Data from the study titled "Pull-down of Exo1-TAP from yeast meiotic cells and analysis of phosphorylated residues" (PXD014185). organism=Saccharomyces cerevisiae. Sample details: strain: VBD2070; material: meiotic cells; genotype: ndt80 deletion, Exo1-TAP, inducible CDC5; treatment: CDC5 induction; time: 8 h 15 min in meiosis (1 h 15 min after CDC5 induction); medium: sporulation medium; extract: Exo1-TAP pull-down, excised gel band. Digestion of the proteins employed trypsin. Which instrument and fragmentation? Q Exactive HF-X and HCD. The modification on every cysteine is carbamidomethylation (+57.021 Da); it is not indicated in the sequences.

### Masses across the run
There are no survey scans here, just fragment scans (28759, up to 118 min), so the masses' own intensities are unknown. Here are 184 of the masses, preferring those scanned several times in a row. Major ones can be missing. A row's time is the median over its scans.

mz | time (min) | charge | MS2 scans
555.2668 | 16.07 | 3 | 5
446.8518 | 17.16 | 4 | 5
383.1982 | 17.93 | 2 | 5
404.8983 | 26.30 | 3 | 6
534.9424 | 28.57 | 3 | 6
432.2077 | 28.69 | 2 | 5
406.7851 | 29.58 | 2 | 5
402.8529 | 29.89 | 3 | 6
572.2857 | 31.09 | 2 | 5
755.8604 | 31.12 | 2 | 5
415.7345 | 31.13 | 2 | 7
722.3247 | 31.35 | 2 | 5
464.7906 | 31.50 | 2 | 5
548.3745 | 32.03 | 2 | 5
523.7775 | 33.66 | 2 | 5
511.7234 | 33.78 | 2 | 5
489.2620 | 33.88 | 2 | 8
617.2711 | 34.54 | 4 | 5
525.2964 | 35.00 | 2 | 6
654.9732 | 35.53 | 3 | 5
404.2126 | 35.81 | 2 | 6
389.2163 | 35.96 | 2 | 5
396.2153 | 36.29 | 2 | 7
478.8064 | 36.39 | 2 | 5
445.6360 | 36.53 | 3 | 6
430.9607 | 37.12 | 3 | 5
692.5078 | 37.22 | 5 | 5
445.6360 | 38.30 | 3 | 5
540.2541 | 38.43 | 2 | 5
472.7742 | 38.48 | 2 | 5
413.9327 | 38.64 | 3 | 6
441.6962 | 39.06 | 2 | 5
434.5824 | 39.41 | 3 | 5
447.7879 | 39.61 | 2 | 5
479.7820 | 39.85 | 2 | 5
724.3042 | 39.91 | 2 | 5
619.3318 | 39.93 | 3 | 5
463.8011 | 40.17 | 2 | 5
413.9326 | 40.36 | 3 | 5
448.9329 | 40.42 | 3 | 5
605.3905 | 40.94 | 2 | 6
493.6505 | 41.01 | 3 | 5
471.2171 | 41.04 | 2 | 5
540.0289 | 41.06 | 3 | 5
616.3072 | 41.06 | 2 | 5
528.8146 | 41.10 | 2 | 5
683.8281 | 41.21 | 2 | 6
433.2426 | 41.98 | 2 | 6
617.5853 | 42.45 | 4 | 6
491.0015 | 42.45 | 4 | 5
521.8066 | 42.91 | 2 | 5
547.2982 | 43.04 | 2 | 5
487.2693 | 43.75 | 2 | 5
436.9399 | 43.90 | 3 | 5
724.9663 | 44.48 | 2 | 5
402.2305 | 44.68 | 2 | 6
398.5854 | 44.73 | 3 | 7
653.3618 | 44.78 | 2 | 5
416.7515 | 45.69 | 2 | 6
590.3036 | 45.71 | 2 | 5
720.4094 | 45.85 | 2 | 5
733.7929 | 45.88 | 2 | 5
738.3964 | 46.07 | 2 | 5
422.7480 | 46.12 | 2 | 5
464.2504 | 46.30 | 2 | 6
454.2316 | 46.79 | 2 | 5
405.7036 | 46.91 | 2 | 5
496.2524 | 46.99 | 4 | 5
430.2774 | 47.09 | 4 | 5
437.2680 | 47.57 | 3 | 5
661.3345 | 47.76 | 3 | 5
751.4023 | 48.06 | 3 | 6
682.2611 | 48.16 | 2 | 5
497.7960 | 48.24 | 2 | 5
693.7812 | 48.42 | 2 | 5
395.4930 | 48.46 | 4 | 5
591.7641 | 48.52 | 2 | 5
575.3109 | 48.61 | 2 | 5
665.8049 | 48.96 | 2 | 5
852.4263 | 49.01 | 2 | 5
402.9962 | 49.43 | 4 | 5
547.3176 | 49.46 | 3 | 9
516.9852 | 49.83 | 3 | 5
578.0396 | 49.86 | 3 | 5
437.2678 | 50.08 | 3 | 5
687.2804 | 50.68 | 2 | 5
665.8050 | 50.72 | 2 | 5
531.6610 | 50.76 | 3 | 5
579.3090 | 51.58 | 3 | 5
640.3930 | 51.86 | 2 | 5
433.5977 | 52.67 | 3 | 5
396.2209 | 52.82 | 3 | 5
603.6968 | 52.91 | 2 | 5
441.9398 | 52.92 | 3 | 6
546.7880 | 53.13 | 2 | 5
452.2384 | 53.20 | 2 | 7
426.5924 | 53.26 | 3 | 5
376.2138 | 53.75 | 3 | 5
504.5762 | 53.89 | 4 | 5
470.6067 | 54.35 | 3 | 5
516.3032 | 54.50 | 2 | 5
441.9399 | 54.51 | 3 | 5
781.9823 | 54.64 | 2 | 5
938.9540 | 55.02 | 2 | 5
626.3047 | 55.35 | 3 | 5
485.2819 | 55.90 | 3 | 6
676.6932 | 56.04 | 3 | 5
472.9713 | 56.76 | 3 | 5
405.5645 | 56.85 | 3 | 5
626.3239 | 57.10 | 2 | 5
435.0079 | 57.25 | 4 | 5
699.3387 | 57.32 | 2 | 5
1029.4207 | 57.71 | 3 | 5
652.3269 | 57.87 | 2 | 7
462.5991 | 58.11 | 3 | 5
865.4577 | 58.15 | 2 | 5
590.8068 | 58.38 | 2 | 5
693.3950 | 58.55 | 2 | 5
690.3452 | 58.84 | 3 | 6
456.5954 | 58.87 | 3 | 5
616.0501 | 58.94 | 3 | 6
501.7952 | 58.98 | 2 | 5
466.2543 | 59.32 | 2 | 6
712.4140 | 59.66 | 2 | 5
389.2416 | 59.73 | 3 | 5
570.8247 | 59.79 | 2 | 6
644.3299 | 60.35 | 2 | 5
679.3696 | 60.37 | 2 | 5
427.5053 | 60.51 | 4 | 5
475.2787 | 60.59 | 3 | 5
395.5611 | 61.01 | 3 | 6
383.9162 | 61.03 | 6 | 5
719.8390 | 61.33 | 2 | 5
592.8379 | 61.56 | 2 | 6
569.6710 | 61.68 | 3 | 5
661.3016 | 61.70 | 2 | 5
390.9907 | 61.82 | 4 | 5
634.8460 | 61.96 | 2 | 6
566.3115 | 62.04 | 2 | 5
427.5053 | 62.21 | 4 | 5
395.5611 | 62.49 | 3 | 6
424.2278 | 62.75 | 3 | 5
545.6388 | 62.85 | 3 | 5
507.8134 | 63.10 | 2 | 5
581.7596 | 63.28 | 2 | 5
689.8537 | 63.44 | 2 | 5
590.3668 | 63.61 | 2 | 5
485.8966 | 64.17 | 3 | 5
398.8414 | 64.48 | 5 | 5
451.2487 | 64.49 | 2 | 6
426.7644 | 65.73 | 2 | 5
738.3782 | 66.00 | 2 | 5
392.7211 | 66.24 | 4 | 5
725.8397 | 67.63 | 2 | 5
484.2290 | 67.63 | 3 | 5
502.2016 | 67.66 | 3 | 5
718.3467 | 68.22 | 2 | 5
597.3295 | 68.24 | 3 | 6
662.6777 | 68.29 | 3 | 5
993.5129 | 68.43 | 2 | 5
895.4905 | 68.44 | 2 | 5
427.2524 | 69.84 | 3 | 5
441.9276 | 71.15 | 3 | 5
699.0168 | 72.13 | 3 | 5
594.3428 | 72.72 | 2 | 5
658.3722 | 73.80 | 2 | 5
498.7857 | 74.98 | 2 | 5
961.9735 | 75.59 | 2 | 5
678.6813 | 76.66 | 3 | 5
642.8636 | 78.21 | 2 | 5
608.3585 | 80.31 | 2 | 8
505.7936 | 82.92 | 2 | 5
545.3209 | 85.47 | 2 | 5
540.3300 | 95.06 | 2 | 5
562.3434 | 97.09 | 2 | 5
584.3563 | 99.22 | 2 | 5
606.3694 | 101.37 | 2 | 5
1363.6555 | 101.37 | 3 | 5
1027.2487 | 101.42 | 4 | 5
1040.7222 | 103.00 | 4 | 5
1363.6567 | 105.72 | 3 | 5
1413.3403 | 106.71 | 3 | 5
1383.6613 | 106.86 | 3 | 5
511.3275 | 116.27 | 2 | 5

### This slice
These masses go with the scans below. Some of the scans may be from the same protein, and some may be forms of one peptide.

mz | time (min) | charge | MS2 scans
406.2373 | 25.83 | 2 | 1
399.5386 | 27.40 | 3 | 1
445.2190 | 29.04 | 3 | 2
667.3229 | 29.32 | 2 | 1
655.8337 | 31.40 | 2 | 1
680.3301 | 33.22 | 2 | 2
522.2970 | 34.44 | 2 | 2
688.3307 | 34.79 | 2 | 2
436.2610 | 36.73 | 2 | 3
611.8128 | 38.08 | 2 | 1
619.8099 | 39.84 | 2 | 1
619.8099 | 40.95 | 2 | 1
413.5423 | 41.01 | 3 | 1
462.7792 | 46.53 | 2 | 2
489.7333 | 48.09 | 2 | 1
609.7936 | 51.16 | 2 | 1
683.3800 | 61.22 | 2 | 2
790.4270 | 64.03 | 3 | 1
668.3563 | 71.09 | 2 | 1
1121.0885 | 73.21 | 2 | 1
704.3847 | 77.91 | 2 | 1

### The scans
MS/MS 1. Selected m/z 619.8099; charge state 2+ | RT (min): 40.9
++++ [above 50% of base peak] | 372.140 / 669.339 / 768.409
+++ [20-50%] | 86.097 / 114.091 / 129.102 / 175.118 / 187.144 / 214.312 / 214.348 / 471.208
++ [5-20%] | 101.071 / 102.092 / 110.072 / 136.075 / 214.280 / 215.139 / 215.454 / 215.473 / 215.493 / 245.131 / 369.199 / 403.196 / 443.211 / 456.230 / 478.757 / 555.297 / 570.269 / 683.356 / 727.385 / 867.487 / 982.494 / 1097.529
Assignment: [+42.0106]-VDDVVNVSGHR
Est. probability: 90%
Labelled peaks:
372.140	b3
669.339	y6
768.409	y7
114.091	a1
175.118	y1
471.208	b4
456.230	y4
443.211	a4
555.297	y5
982.494	y9
867.487	y8
110.072	immonium H
1097.529	y10
369.199	y3
570.269	b5

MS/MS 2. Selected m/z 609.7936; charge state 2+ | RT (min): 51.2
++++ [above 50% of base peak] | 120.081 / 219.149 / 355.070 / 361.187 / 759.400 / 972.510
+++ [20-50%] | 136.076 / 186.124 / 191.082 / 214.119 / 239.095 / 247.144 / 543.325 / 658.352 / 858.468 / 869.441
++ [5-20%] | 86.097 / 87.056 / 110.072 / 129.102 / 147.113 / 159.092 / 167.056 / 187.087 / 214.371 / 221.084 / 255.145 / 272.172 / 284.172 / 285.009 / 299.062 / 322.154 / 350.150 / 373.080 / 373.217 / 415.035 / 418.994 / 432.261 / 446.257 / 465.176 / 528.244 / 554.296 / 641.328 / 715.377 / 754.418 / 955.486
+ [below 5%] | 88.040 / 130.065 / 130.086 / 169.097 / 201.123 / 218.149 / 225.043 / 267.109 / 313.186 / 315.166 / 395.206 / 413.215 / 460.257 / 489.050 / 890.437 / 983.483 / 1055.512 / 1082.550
Assignment: YWDIIDEHK
Est. probability: 99%
Labelled peaks:
136.076	immonium Y
869.441	y7
322.154	a2
147.113	y1
641.328	y5
86.097	immonium L/I
110.072	immonium H
754.418	y6
284.172	y2
528.244	y4
350.150	b2
159.092	immonium W
465.176	b3
129.102	y1-H2O
130.086	y1-NH3
1055.512	y8
413.215	y3
88.040	immonium D
395.206	y3-H2O

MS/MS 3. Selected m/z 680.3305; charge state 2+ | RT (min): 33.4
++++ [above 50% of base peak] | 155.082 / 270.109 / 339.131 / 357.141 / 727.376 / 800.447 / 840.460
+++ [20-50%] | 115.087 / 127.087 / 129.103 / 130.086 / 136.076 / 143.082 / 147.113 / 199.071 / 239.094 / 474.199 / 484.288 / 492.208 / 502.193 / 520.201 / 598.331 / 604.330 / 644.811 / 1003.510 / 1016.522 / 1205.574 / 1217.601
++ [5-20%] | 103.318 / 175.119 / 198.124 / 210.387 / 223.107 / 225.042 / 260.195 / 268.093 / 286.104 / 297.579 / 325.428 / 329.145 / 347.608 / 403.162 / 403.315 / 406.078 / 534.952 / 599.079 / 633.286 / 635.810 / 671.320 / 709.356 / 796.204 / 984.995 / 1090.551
Assignment: [+26.0157]-AGDSYIENHSLK
Est. probability: 85%
Labelled peaks:
357.141	b4
339.131	b4-H2O
270.109	b3
155.082	b2
840.460	y7
727.376	y6
147.113	y1
502.193	b5-H2O
1003.510	y8
127.087	a2
130.086	y1-NH3
129.103	y1-H2O
1205.574	y10
136.076	immonium Y
598.331	y5
484.288	y4
520.201	b5
492.208	a5
1090.551	y9
709.356	y6-H2O
671.320	p-H2O²⁺
329.145	a4
260.195	y2
633.286	b6

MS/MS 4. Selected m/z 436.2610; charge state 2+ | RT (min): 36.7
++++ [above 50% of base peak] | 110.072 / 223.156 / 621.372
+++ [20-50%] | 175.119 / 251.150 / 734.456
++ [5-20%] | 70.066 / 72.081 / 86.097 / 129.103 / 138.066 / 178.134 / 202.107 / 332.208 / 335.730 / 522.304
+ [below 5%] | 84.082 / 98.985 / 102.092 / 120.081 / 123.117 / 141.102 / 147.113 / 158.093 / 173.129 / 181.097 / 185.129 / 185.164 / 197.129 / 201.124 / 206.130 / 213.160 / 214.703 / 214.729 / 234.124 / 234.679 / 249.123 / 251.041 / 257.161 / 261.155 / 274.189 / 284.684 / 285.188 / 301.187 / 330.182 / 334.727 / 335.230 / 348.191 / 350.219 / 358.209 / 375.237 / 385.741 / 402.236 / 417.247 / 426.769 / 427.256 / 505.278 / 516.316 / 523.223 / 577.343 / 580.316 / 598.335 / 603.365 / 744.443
Assignment: HLVFTVR
Est. probability: 99%
Labelled peaks:
110.072	immonium H
621.372	y5
223.156	a2
251.150	b2
734.456	y6
175.119	y1
522.304	y4
86.097	immonium L/I
332.208	b3-H2O
72.081	immonium V
120.081	immonium F
427.256	p-H2O²⁺
257.161	y2-NH3
201.124	int(TV)
375.237	y3
350.219	b3
358.209	y3-NH3
185.164	int(LV-CO)
505.278	y4-NH3
158.093	y1-NH3
330.182	int(VFT-H2O)
213.160	int(LV)
348.191	int(VFT)
274.189	y2
173.129	int(TV-CO)
598.335	b5
603.365	y5-H2O
249.123	int(FT)

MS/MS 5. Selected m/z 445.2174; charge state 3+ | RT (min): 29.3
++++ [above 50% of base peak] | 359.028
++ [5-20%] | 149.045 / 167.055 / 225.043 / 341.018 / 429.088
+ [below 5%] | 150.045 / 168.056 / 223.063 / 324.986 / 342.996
Assignment: AGDSYIENHSLK
Est. probability: 60%
Labelled peaks: -

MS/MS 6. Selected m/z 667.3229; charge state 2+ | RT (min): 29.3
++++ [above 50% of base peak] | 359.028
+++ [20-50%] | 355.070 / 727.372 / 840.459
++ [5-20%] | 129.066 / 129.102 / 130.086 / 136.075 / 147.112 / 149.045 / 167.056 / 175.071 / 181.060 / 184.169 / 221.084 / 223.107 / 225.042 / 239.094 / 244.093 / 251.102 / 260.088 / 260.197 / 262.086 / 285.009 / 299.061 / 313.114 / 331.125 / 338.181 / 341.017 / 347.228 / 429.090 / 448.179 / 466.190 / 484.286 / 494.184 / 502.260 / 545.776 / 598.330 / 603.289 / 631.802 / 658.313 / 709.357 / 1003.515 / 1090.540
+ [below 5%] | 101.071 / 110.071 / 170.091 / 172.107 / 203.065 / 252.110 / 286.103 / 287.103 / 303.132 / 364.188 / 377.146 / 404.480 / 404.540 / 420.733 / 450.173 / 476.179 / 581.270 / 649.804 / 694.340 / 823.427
Against scan 3, this peptide measures about 26.02 Da lighter. Recurring here: scan 3's y1, y2, y4, y5, y6, y7, y8 and y9. Moved by the same mass: scan 3's b2 to 129.066, b3 to 244.093, b4 to 331.125, b5 to 494.184.
Assignment: AGDSYIENHSLK
Est. probability: 99%
Labelled peaks:
840.459	y7
727.372	y6
244.093	b3
129.066	b2
147.112	y1
1003.515	y8
223.107	int(SY-CO)
598.330	y5
331.125	b4
136.075	immonium Y
338.181	int(HSL)
313.114	b4-H2O
1090.540	y9
129.102	y1-H2O
494.184	b5
347.228	y3
545.776	y9²⁺
603.289	y10²⁺
709.357	y6-H2O
631.802	y11²⁺
260.088	int(GDS)
484.286	y4
251.102	int(SY)
502.260	y8²⁺
466.190	a5
175.071	int(DS-CO)
260.197	y2
130.086	y1-NH3
658.313	p-H2O²⁺
101.071	a2
420.733	y7²⁺
476.179	b5-H2O
823.427	y7-NH3
203.065	int(DS)
110.071	immonium H
364.188	y6²⁺
252.110	int(NH)

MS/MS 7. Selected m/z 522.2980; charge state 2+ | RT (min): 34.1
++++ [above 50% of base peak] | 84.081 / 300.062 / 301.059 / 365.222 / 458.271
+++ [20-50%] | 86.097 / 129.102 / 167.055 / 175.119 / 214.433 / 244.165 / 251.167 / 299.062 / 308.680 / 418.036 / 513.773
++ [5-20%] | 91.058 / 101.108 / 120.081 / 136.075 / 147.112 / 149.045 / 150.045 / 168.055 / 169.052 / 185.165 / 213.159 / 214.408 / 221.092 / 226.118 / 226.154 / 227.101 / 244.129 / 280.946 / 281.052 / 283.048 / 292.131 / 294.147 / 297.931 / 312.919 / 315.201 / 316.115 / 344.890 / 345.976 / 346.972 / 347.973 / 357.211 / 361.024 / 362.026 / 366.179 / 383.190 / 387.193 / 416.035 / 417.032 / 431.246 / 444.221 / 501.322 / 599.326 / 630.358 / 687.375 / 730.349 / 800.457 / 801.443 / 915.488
Assignment: KDIGPFAAPK
Est. probability: 99%
Labelled peaks:
84.081	immonium K-NH3
129.102	y1-H2O
244.165	y2
86.097	immonium L/I
800.457	y8
915.488	y9
687.375	y7
147.112	y1
226.154	y2-H2O
244.129	b2
315.201	y3
227.101	b2-NH3
101.108	a1
226.118	b2-H2O
630.358	y6
120.081	immonium F
357.211	b3

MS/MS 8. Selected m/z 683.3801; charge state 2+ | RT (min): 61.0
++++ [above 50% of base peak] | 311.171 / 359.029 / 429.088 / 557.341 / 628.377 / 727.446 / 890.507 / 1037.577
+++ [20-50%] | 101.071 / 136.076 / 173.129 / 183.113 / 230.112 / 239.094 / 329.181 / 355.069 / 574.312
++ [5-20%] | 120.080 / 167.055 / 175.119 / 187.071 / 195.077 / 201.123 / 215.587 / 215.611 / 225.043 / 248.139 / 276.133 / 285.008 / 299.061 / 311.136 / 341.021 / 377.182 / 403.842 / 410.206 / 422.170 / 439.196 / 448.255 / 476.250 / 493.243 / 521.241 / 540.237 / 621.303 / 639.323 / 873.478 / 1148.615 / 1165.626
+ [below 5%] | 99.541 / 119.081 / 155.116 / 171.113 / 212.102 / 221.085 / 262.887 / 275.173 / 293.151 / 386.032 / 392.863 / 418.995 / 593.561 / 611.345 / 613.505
Assignment: VTQFYVAPTALR
Est. probability: 99%
Labelled peaks:
727.446	y7
890.507	y8
628.377	y6
1037.577	y9
557.341	y5
311.171	b3-H2O
101.071	immonium Q
183.113	b2-H2O
230.112	int(TQ)
329.181	b3
574.312	y10-H2O²⁺
136.076	immonium Y
173.129	a2
476.250	b4
248.139	int(QF-CO)
377.182	int(TQF)
1165.626	y10
276.133	int(QF)
201.123	b2
311.136	int(FY)
175.119	y1
1148.615	y10-NH3
120.080	immonium F
439.196	int(QFY)
621.303	b5-H2O
410.206	int(FYV)
448.255	a4
873.478	y8-NH3
212.102	int(TQ-H2O)
611.345	y6-NH3
171.113	int(VA)

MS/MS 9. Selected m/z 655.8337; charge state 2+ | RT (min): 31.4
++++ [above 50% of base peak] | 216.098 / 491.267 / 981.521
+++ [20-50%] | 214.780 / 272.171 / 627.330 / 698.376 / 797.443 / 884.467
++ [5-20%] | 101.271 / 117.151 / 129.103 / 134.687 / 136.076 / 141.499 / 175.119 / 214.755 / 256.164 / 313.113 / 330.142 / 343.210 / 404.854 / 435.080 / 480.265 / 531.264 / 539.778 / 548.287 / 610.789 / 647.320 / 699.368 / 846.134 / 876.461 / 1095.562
Assignment: TNNPSVAFHAPR
Est. probability: 99%
Labelled peaks:
981.521	y9
216.098	b2
491.267	y9²⁺
698.376	y6
797.443	y7
627.330	y5
884.467	y8
272.171	y2
480.265	y4
330.142	b3
548.287	y10²⁺
1095.562	y10
343.210	y3
647.320	p-NH3²⁺
175.119	y1
539.778	y10-NH3²⁺
313.113	b3-NH3

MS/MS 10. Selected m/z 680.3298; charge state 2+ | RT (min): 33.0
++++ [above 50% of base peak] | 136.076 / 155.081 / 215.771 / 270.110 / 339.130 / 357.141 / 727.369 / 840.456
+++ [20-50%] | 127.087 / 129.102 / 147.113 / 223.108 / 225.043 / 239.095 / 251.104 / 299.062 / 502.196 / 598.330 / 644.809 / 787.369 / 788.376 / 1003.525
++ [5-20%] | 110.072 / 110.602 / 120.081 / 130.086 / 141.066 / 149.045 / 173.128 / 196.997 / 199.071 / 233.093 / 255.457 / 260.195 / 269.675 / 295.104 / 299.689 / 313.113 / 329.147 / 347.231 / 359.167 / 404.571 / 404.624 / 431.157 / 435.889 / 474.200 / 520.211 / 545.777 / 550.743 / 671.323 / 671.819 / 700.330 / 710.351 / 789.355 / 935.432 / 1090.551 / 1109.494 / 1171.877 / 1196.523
The same precursor as scan 3 and at about the same time. The peaks in common include scan 3's b5, y1, y2, y5, y6, y7, y8 and y9.
Assignment: [+26.0157]-AGDSYIENHSLK
Est. probability: 85%
Labelled peaks:
136.076	immonium Y
357.141	b4
339.130	b4-H2O
840.456	y7
155.081	b2
270.110	b3
727.369	y6
223.108	int(SY-CO)
502.196	b5-H2O
127.087	a2
147.113	y1
1003.525	y8
598.330	y5
251.104	int(SY)
129.102	y1-H2O
671.819	p-NH3²⁺
329.147	a4
347.231	y3
520.211	b5
1090.551	y9
710.351	y6-NH3
260.195	y2
671.323	p-H2O²⁺
1196.523	b11-NH3
130.086	y1-NH3
550.743	b10²⁺
110.072	immonium H
545.777	y9²⁺
233.093	int(SY-H2O)

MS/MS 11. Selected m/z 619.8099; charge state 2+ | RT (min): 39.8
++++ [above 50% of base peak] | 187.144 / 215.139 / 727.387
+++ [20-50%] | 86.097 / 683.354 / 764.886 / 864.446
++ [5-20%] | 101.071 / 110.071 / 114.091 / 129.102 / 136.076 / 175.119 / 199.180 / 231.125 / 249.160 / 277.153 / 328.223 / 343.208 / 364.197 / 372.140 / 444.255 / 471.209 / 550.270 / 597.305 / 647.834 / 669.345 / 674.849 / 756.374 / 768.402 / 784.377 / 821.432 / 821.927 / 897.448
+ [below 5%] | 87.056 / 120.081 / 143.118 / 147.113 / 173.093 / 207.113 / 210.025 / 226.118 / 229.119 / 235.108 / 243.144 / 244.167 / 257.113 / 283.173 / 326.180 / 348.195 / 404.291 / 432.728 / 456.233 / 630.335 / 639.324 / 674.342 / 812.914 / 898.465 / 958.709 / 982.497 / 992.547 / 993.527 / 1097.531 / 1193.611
Assignment: [+42.0106]-VDDVVNVSGHR
Est. probability: 40%
Labelled peaks:
372.140	b3
175.119	y1
768.402	y7
669.345	y6
114.091	a1
471.209	b4
110.071	immonium H
982.497	y9
1097.531	y10
456.233	y4
257.113	b2
87.056	immonium N
229.119	a2

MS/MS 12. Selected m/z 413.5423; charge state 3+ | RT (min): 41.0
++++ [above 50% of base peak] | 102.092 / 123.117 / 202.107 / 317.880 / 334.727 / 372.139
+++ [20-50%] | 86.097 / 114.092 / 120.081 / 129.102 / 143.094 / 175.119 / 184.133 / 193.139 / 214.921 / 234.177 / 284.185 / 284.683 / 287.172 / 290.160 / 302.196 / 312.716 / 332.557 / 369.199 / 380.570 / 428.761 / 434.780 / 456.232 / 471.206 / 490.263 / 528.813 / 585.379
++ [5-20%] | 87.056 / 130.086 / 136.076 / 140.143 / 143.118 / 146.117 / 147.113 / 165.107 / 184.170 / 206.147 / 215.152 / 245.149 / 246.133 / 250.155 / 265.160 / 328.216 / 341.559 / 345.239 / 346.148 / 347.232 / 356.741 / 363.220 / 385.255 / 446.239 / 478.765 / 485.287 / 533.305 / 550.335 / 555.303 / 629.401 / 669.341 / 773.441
Assignment: [+42.0106]-VDDVVNVSGHR
Est. probability: 40%
Labelled peaks:
372.139	b3
456.232	y4
114.092	a1
175.119	y1
471.206	b4
369.199	y3
555.303	y5
669.341	y6
87.056	immonium N

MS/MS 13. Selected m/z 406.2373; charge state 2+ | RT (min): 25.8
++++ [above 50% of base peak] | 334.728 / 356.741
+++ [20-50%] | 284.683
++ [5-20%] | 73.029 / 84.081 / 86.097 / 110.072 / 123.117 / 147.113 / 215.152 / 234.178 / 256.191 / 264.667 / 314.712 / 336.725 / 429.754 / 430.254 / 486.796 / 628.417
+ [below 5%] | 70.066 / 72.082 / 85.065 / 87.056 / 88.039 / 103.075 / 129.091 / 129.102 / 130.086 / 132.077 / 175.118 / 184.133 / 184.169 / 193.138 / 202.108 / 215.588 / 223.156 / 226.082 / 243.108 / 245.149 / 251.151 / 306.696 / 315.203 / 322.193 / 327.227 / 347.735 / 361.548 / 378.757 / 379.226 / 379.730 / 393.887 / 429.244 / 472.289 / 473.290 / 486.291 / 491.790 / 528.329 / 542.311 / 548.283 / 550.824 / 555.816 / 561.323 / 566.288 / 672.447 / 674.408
Assignment: HLIDSVK
Est. probability: 90%
Labelled peaks:
86.097	immonium L/I
110.072	immonium H
147.113	y1
84.081	immonium K-NH3
129.102	y1-H2O
251.151	b2
72.082	immonium V
130.086	y1-NH3
223.156	a2
674.408	y6
561.323	y5
88.039	immonium D
566.288	b5
548.283	b5-H2O
315.203	y3-H2O

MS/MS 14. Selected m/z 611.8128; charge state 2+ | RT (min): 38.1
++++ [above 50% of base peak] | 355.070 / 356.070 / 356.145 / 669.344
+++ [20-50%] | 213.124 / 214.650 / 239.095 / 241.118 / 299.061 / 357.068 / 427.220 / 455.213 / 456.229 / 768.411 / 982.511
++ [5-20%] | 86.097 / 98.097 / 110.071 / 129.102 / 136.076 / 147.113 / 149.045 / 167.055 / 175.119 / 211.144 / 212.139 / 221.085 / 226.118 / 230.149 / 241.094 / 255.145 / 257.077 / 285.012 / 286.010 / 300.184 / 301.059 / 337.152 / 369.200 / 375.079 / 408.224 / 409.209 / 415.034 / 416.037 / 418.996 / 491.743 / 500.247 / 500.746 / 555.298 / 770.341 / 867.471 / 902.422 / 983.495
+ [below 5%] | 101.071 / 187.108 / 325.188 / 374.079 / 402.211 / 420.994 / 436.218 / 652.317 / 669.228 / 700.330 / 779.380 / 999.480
Compared with scan 1, this peptide measures about 15.99 Da lighter. Shared peaks include that scan's y1, y3, y4, y5, y6, y7, y8 and y9. Shifted by that mass: that scan's b3 to 356.145, b4 to 455.213.
Assignment: [+26.0157]-VDDVVNVSGHR
Est. probability: 85%
Labelled peaks:
356.145	b3
669.344	y6
768.411	y7
456.229	y4
455.213	b4
427.220	a4
241.118	b2
213.124	a2
982.511	y9
175.119	y1
867.471	y8
555.298	y5
98.097	a1
369.200	y3
110.071	immonium H
652.317	y6-NH3

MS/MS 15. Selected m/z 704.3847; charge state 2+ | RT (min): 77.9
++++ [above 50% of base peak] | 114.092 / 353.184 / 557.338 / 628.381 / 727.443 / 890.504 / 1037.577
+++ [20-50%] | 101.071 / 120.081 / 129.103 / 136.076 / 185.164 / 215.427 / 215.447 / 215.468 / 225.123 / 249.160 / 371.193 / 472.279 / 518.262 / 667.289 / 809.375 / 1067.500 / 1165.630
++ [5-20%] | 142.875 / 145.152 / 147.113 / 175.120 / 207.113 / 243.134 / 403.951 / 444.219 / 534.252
Compared with scan 8, the neutral mass is about 42.01 Da heavier. Shared peaks include that scan's y1, y5, y6, y7, y8, y9 and y10. Moved by the same mass: scan 8's b2 to 243.134, b3 to 371.193, b4 to 518.262.
Assignment: [+42.0106]-VTQFYVAPTALR
Est. probability: 90%
Labelled peaks:
890.504	y8
727.443	y7
628.381	y6
1037.577	y9
114.092	a1
353.184	b3-H2O
557.338	y5
225.123	b2-H2O
371.193	b3
136.076	immonium Y
120.081	immonium F
1165.630	y10
518.262	b4
101.071	immonium Q
243.134	b2
175.120	y1

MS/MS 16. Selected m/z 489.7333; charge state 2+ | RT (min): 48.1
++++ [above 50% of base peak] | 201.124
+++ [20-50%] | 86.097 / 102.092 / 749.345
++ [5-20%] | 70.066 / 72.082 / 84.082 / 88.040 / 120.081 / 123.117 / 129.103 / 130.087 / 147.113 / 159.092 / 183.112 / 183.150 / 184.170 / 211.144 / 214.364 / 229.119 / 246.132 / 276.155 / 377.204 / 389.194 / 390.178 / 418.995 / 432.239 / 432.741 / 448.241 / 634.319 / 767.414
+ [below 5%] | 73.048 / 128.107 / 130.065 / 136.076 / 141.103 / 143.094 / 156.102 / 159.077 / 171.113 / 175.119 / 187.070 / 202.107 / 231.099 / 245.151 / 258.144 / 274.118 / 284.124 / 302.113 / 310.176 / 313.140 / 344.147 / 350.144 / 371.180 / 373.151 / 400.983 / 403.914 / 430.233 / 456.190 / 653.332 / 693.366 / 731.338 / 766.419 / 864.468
Assignment: DLDWATEK with an M+1 precursor
Est. probability: 99%
Labelled peaks:
201.124	a2
86.097	immonium L/I
749.345	y6
229.119	b2
147.113	y1
377.204	y3
634.319	y5
448.241	y4
159.092	immonium W
129.103	y1-H2O
84.082	immonium K-NH3
130.087	y1-NH3
276.155	y2
88.040	a1
302.113	int(DW)
373.151	int(DWA)
430.233	y4-H2O
344.147	b3
258.144	y2-H2O
731.338	y6-H2O
274.118	int(DW-CO)
231.099	int(TE)

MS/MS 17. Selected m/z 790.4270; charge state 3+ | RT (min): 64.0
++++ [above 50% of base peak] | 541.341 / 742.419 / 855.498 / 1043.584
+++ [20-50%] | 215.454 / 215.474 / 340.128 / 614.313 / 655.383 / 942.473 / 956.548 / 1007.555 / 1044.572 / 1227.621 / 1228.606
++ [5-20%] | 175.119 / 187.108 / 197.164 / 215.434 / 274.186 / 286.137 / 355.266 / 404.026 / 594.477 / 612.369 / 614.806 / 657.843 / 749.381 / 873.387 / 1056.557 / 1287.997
Assignment: KILAGESDQLGDVSTLSNPGIVR
Est. probability: 99%
Labelled peaks:
742.419	y7
1043.584	y10
541.341	y5
855.498	y8
1227.621	b12
956.548	y9
942.473	b9
655.383	y6
614.313	b12²⁺
286.137	int(LGD)
612.369	b6
355.266	b3
175.119	y1
749.381	b15-NH3²⁺
657.843	y13²⁺
187.108	int(VS)
274.186	y2

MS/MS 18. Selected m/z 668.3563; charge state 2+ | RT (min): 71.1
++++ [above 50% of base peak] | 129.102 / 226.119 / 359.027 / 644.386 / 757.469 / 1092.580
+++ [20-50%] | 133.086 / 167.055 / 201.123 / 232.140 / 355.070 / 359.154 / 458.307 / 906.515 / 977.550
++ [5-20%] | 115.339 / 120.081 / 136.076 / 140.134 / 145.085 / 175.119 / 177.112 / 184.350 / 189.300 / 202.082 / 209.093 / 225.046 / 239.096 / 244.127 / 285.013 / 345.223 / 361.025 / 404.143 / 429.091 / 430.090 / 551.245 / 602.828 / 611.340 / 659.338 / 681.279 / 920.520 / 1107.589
Assignment: DKDGYIWILGR
Est. probability: 99%
Labelled peaks:
1092.580	y9
644.386	y5
757.469	y6
226.119	b2-H2O
977.550	y8
458.307	y4
232.140	y2
359.154	b3
345.223	y3
244.127	b2
136.076	immonium Y
175.119	y1

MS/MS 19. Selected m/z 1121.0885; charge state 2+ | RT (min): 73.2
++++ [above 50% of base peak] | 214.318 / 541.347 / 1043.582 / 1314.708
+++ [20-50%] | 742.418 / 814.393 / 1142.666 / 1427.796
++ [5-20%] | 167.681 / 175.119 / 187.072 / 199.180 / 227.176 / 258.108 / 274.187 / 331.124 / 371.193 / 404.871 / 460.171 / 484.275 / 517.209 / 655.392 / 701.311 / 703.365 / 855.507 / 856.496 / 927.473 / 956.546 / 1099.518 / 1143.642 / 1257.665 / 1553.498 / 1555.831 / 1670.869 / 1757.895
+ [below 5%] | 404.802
Compared with scan 17, this peptide measures about 128.10 Da lighter. Recurring here: scan 17's y1, y2, y5, y6, y7, y8, y9 and y10. Moved by the same mass: scan 17's b3 to 227.176 (b2 here), b6 to 484.275 (b5 here), b9 to 814.393 (b8 here), b12 to 1099.518 (b11 here).
Assignment: ILAGESDQLGDVSTLSNPGIVR
Est. probability: 99%
Labelled peaks:
1314.708	y13
1043.582	y10
541.347	y5
742.418	y7
1427.796	y14
1142.666	y11
814.393	b8
1257.665	y12
956.546	y9
1757.895	y17
227.176	b2
1555.831	y15
655.392	y6
1670.869	y16
371.193	int(LAGE)
274.187	y2
927.473	b9
855.507	y8
175.119	y1
484.275	b5
1099.518	b11
187.072	int(GE)
199.180	a2
331.124	int(SDQ)
258.108	int(AGE)

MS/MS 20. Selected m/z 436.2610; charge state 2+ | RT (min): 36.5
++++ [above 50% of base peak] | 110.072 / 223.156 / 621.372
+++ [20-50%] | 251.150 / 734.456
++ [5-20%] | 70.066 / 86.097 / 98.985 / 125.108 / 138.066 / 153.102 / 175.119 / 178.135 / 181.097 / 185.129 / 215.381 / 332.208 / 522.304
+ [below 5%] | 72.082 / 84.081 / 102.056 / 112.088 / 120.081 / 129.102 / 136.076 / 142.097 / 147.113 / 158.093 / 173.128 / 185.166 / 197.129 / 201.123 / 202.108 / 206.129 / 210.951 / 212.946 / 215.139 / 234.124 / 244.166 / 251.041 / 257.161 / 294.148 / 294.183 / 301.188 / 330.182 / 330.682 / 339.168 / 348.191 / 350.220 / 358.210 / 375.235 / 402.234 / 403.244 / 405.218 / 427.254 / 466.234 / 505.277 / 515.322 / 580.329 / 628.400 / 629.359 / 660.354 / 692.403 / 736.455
The same precursor as scan 4 and at about the same time. Shared peaks include that scan's b2, b3, y1, y3, y4, y5 and y6.
Assignment: HLVFTVR
Est. probability: 99%
Labelled peaks:
110.072	immonium H
223.156	a2
621.372	y5
251.150	b2
734.456	y6
175.119	y1
522.304	y4
86.097	immonium L/I
332.208	b3-H2O
72.082	immonium V
257.161	y2-NH3
358.210	y3-NH3
375.235	y3
350.220	b3
158.093	y1-NH3
201.123	int(TV)
427.254	p-H2O²⁺
505.277	y4-NH3
120.081	immonium F
330.182	int(VFT-H2O)
580.329	b5-H2O
348.191	int(VFT)
173.128	int(TV-CO)
112.088	immonium R-NH3

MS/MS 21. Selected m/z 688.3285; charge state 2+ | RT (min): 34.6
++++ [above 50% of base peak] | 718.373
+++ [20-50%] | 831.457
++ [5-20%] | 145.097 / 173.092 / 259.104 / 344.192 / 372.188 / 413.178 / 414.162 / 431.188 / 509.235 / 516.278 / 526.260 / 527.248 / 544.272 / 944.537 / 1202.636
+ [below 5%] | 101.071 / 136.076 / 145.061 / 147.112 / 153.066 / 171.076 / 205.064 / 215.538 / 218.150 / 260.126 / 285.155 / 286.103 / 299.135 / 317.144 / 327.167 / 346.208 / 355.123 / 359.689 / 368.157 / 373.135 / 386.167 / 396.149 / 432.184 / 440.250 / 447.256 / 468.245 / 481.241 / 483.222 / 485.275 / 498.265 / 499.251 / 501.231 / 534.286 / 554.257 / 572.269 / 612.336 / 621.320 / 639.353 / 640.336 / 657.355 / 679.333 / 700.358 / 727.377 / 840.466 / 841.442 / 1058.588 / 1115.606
Assignment: [+42.0106]-AGDSYIENHSLK
Est. probability: 35%
Labelled peaks:
840.466	y7
727.377	y6
147.112	y1
355.123	b4-H2O
136.076	immonium Y
286.103	b3
171.076	b2
153.066	b2-H2O
373.135	b4

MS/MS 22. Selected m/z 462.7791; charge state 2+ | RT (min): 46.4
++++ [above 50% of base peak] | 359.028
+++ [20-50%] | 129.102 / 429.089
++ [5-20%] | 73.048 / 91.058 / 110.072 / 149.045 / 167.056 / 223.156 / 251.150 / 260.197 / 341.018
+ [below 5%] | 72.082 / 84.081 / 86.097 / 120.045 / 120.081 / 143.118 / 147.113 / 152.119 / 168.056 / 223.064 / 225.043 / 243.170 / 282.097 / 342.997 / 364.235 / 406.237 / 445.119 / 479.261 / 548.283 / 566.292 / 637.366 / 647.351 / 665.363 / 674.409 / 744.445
Relative to scan 13, the neutral mass is about 113.08 Da heavier. Recurring here: that scan's b2 and b5. Moved by the same mass: that scan's y1 to 260.197 (y2 here), y5 to 674.409 (y6 here).
Assignment: HLIDSVKL
Est. probability: 99%
Labelled peaks:
110.072	immonium H
251.150	b2
260.197	y2
223.156	a2
72.082	immonium V
84.081	immonium K-NH3
86.097	immonium L/I
647.351	b6-H2O
566.292	b5
674.409	y6
548.283	b5-H2O
479.261	b4
637.366	a6
665.363	b6
364.235	b3
243.170	y2-NH3

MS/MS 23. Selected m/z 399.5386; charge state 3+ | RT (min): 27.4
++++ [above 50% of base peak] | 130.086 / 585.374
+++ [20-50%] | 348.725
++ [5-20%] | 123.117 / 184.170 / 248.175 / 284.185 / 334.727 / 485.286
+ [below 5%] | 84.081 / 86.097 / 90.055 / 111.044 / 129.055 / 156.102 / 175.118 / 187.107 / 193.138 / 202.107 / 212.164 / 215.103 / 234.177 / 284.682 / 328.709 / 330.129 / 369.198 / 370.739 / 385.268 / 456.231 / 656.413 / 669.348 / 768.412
Compared with scan 14, the neutral mass is about 26.02 Da lighter. Shared peaks include scan 14's y1, y3, y4, y6 and y7. Shifted by that mass: scan 14's b2 to 215.103, b3 to 330.129.
Assignment: VDDVVNVSGHR
Est. probability: 90%
Labelled peaks:
669.348	y6
330.129	b3
456.231	y4
187.107	a2
215.103	b2
768.412	y7
369.198	y3
175.118	y1

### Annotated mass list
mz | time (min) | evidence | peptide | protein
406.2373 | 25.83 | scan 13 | HLIDSVK | ACS1
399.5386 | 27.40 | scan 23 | VDDVVNVSGHR | ACS1 (or a close relative)
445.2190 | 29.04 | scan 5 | AGDSYIENHSLK (uncertain) | ACS1, if the peptide is right
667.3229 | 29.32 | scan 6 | AGDSYIENHSLK | ACS1
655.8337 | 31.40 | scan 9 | TNNPSVAFHAPR | ACS1
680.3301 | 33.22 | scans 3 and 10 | [+26.0157]-AGDSYIENHSLK | ACS1
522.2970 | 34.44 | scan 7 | KDIGPFAAPK | ACS1
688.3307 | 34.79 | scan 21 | [+42.0106]-AGDSYIENHSLK (only a guess) | ACS1, if the peptide is right
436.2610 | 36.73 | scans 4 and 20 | HLVFTVR | ACS1
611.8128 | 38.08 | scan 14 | [+26.0157]-VDDVVNVSGHR | ACS1 (or a close relative)
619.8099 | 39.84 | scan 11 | [+42.0106]-VDDVVNVSGHR (only a guess) | ACS1 (or a close relative), if the peptide is right
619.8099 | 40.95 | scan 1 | [+42.0106]-VDDVVNVSGHR | ACS1 (or a close relative)
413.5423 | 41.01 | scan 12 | [+42.0106]-VDDVVNVSGHR (only a guess) | ACS1 (or a close relative), if the peptide is right
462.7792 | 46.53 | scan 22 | HLIDSVKL | ACS1
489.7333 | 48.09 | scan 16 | DLDWATEK with an M+1 precursor | ACS1
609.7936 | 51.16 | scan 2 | YWDIIDEHK | ACS1
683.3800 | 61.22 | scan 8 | VTQFYVAPTALR | ACS1
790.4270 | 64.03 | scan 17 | KILAGESDQLGDVSTLSNPGIVR | ACS1
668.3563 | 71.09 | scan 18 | DKDGYIWILGR | ACS1
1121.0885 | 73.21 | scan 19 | ILAGESDQLGDVSTLSNPGIVR | ACS1
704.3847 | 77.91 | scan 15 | [+42.0106]-VTQFYVAPTALR | ACS1

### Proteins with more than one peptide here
- Scans 1, 2, 3, 4, 6, 7, 8, 9, 10, 13, 14, 15, 16, 17, 18, 19, 20, 22 and 23: 13 peptides of Acetyl-coenzyme A synthetase 1 (ACS1, Q01574). These scans cover residues 278-297, 398-418, 423-434, 564-585, 644-660 and 683-713 of its 713 residues. 1 of the peptides could also come from a close relative. Scans 5, 11, 12 and 21 may belong here too.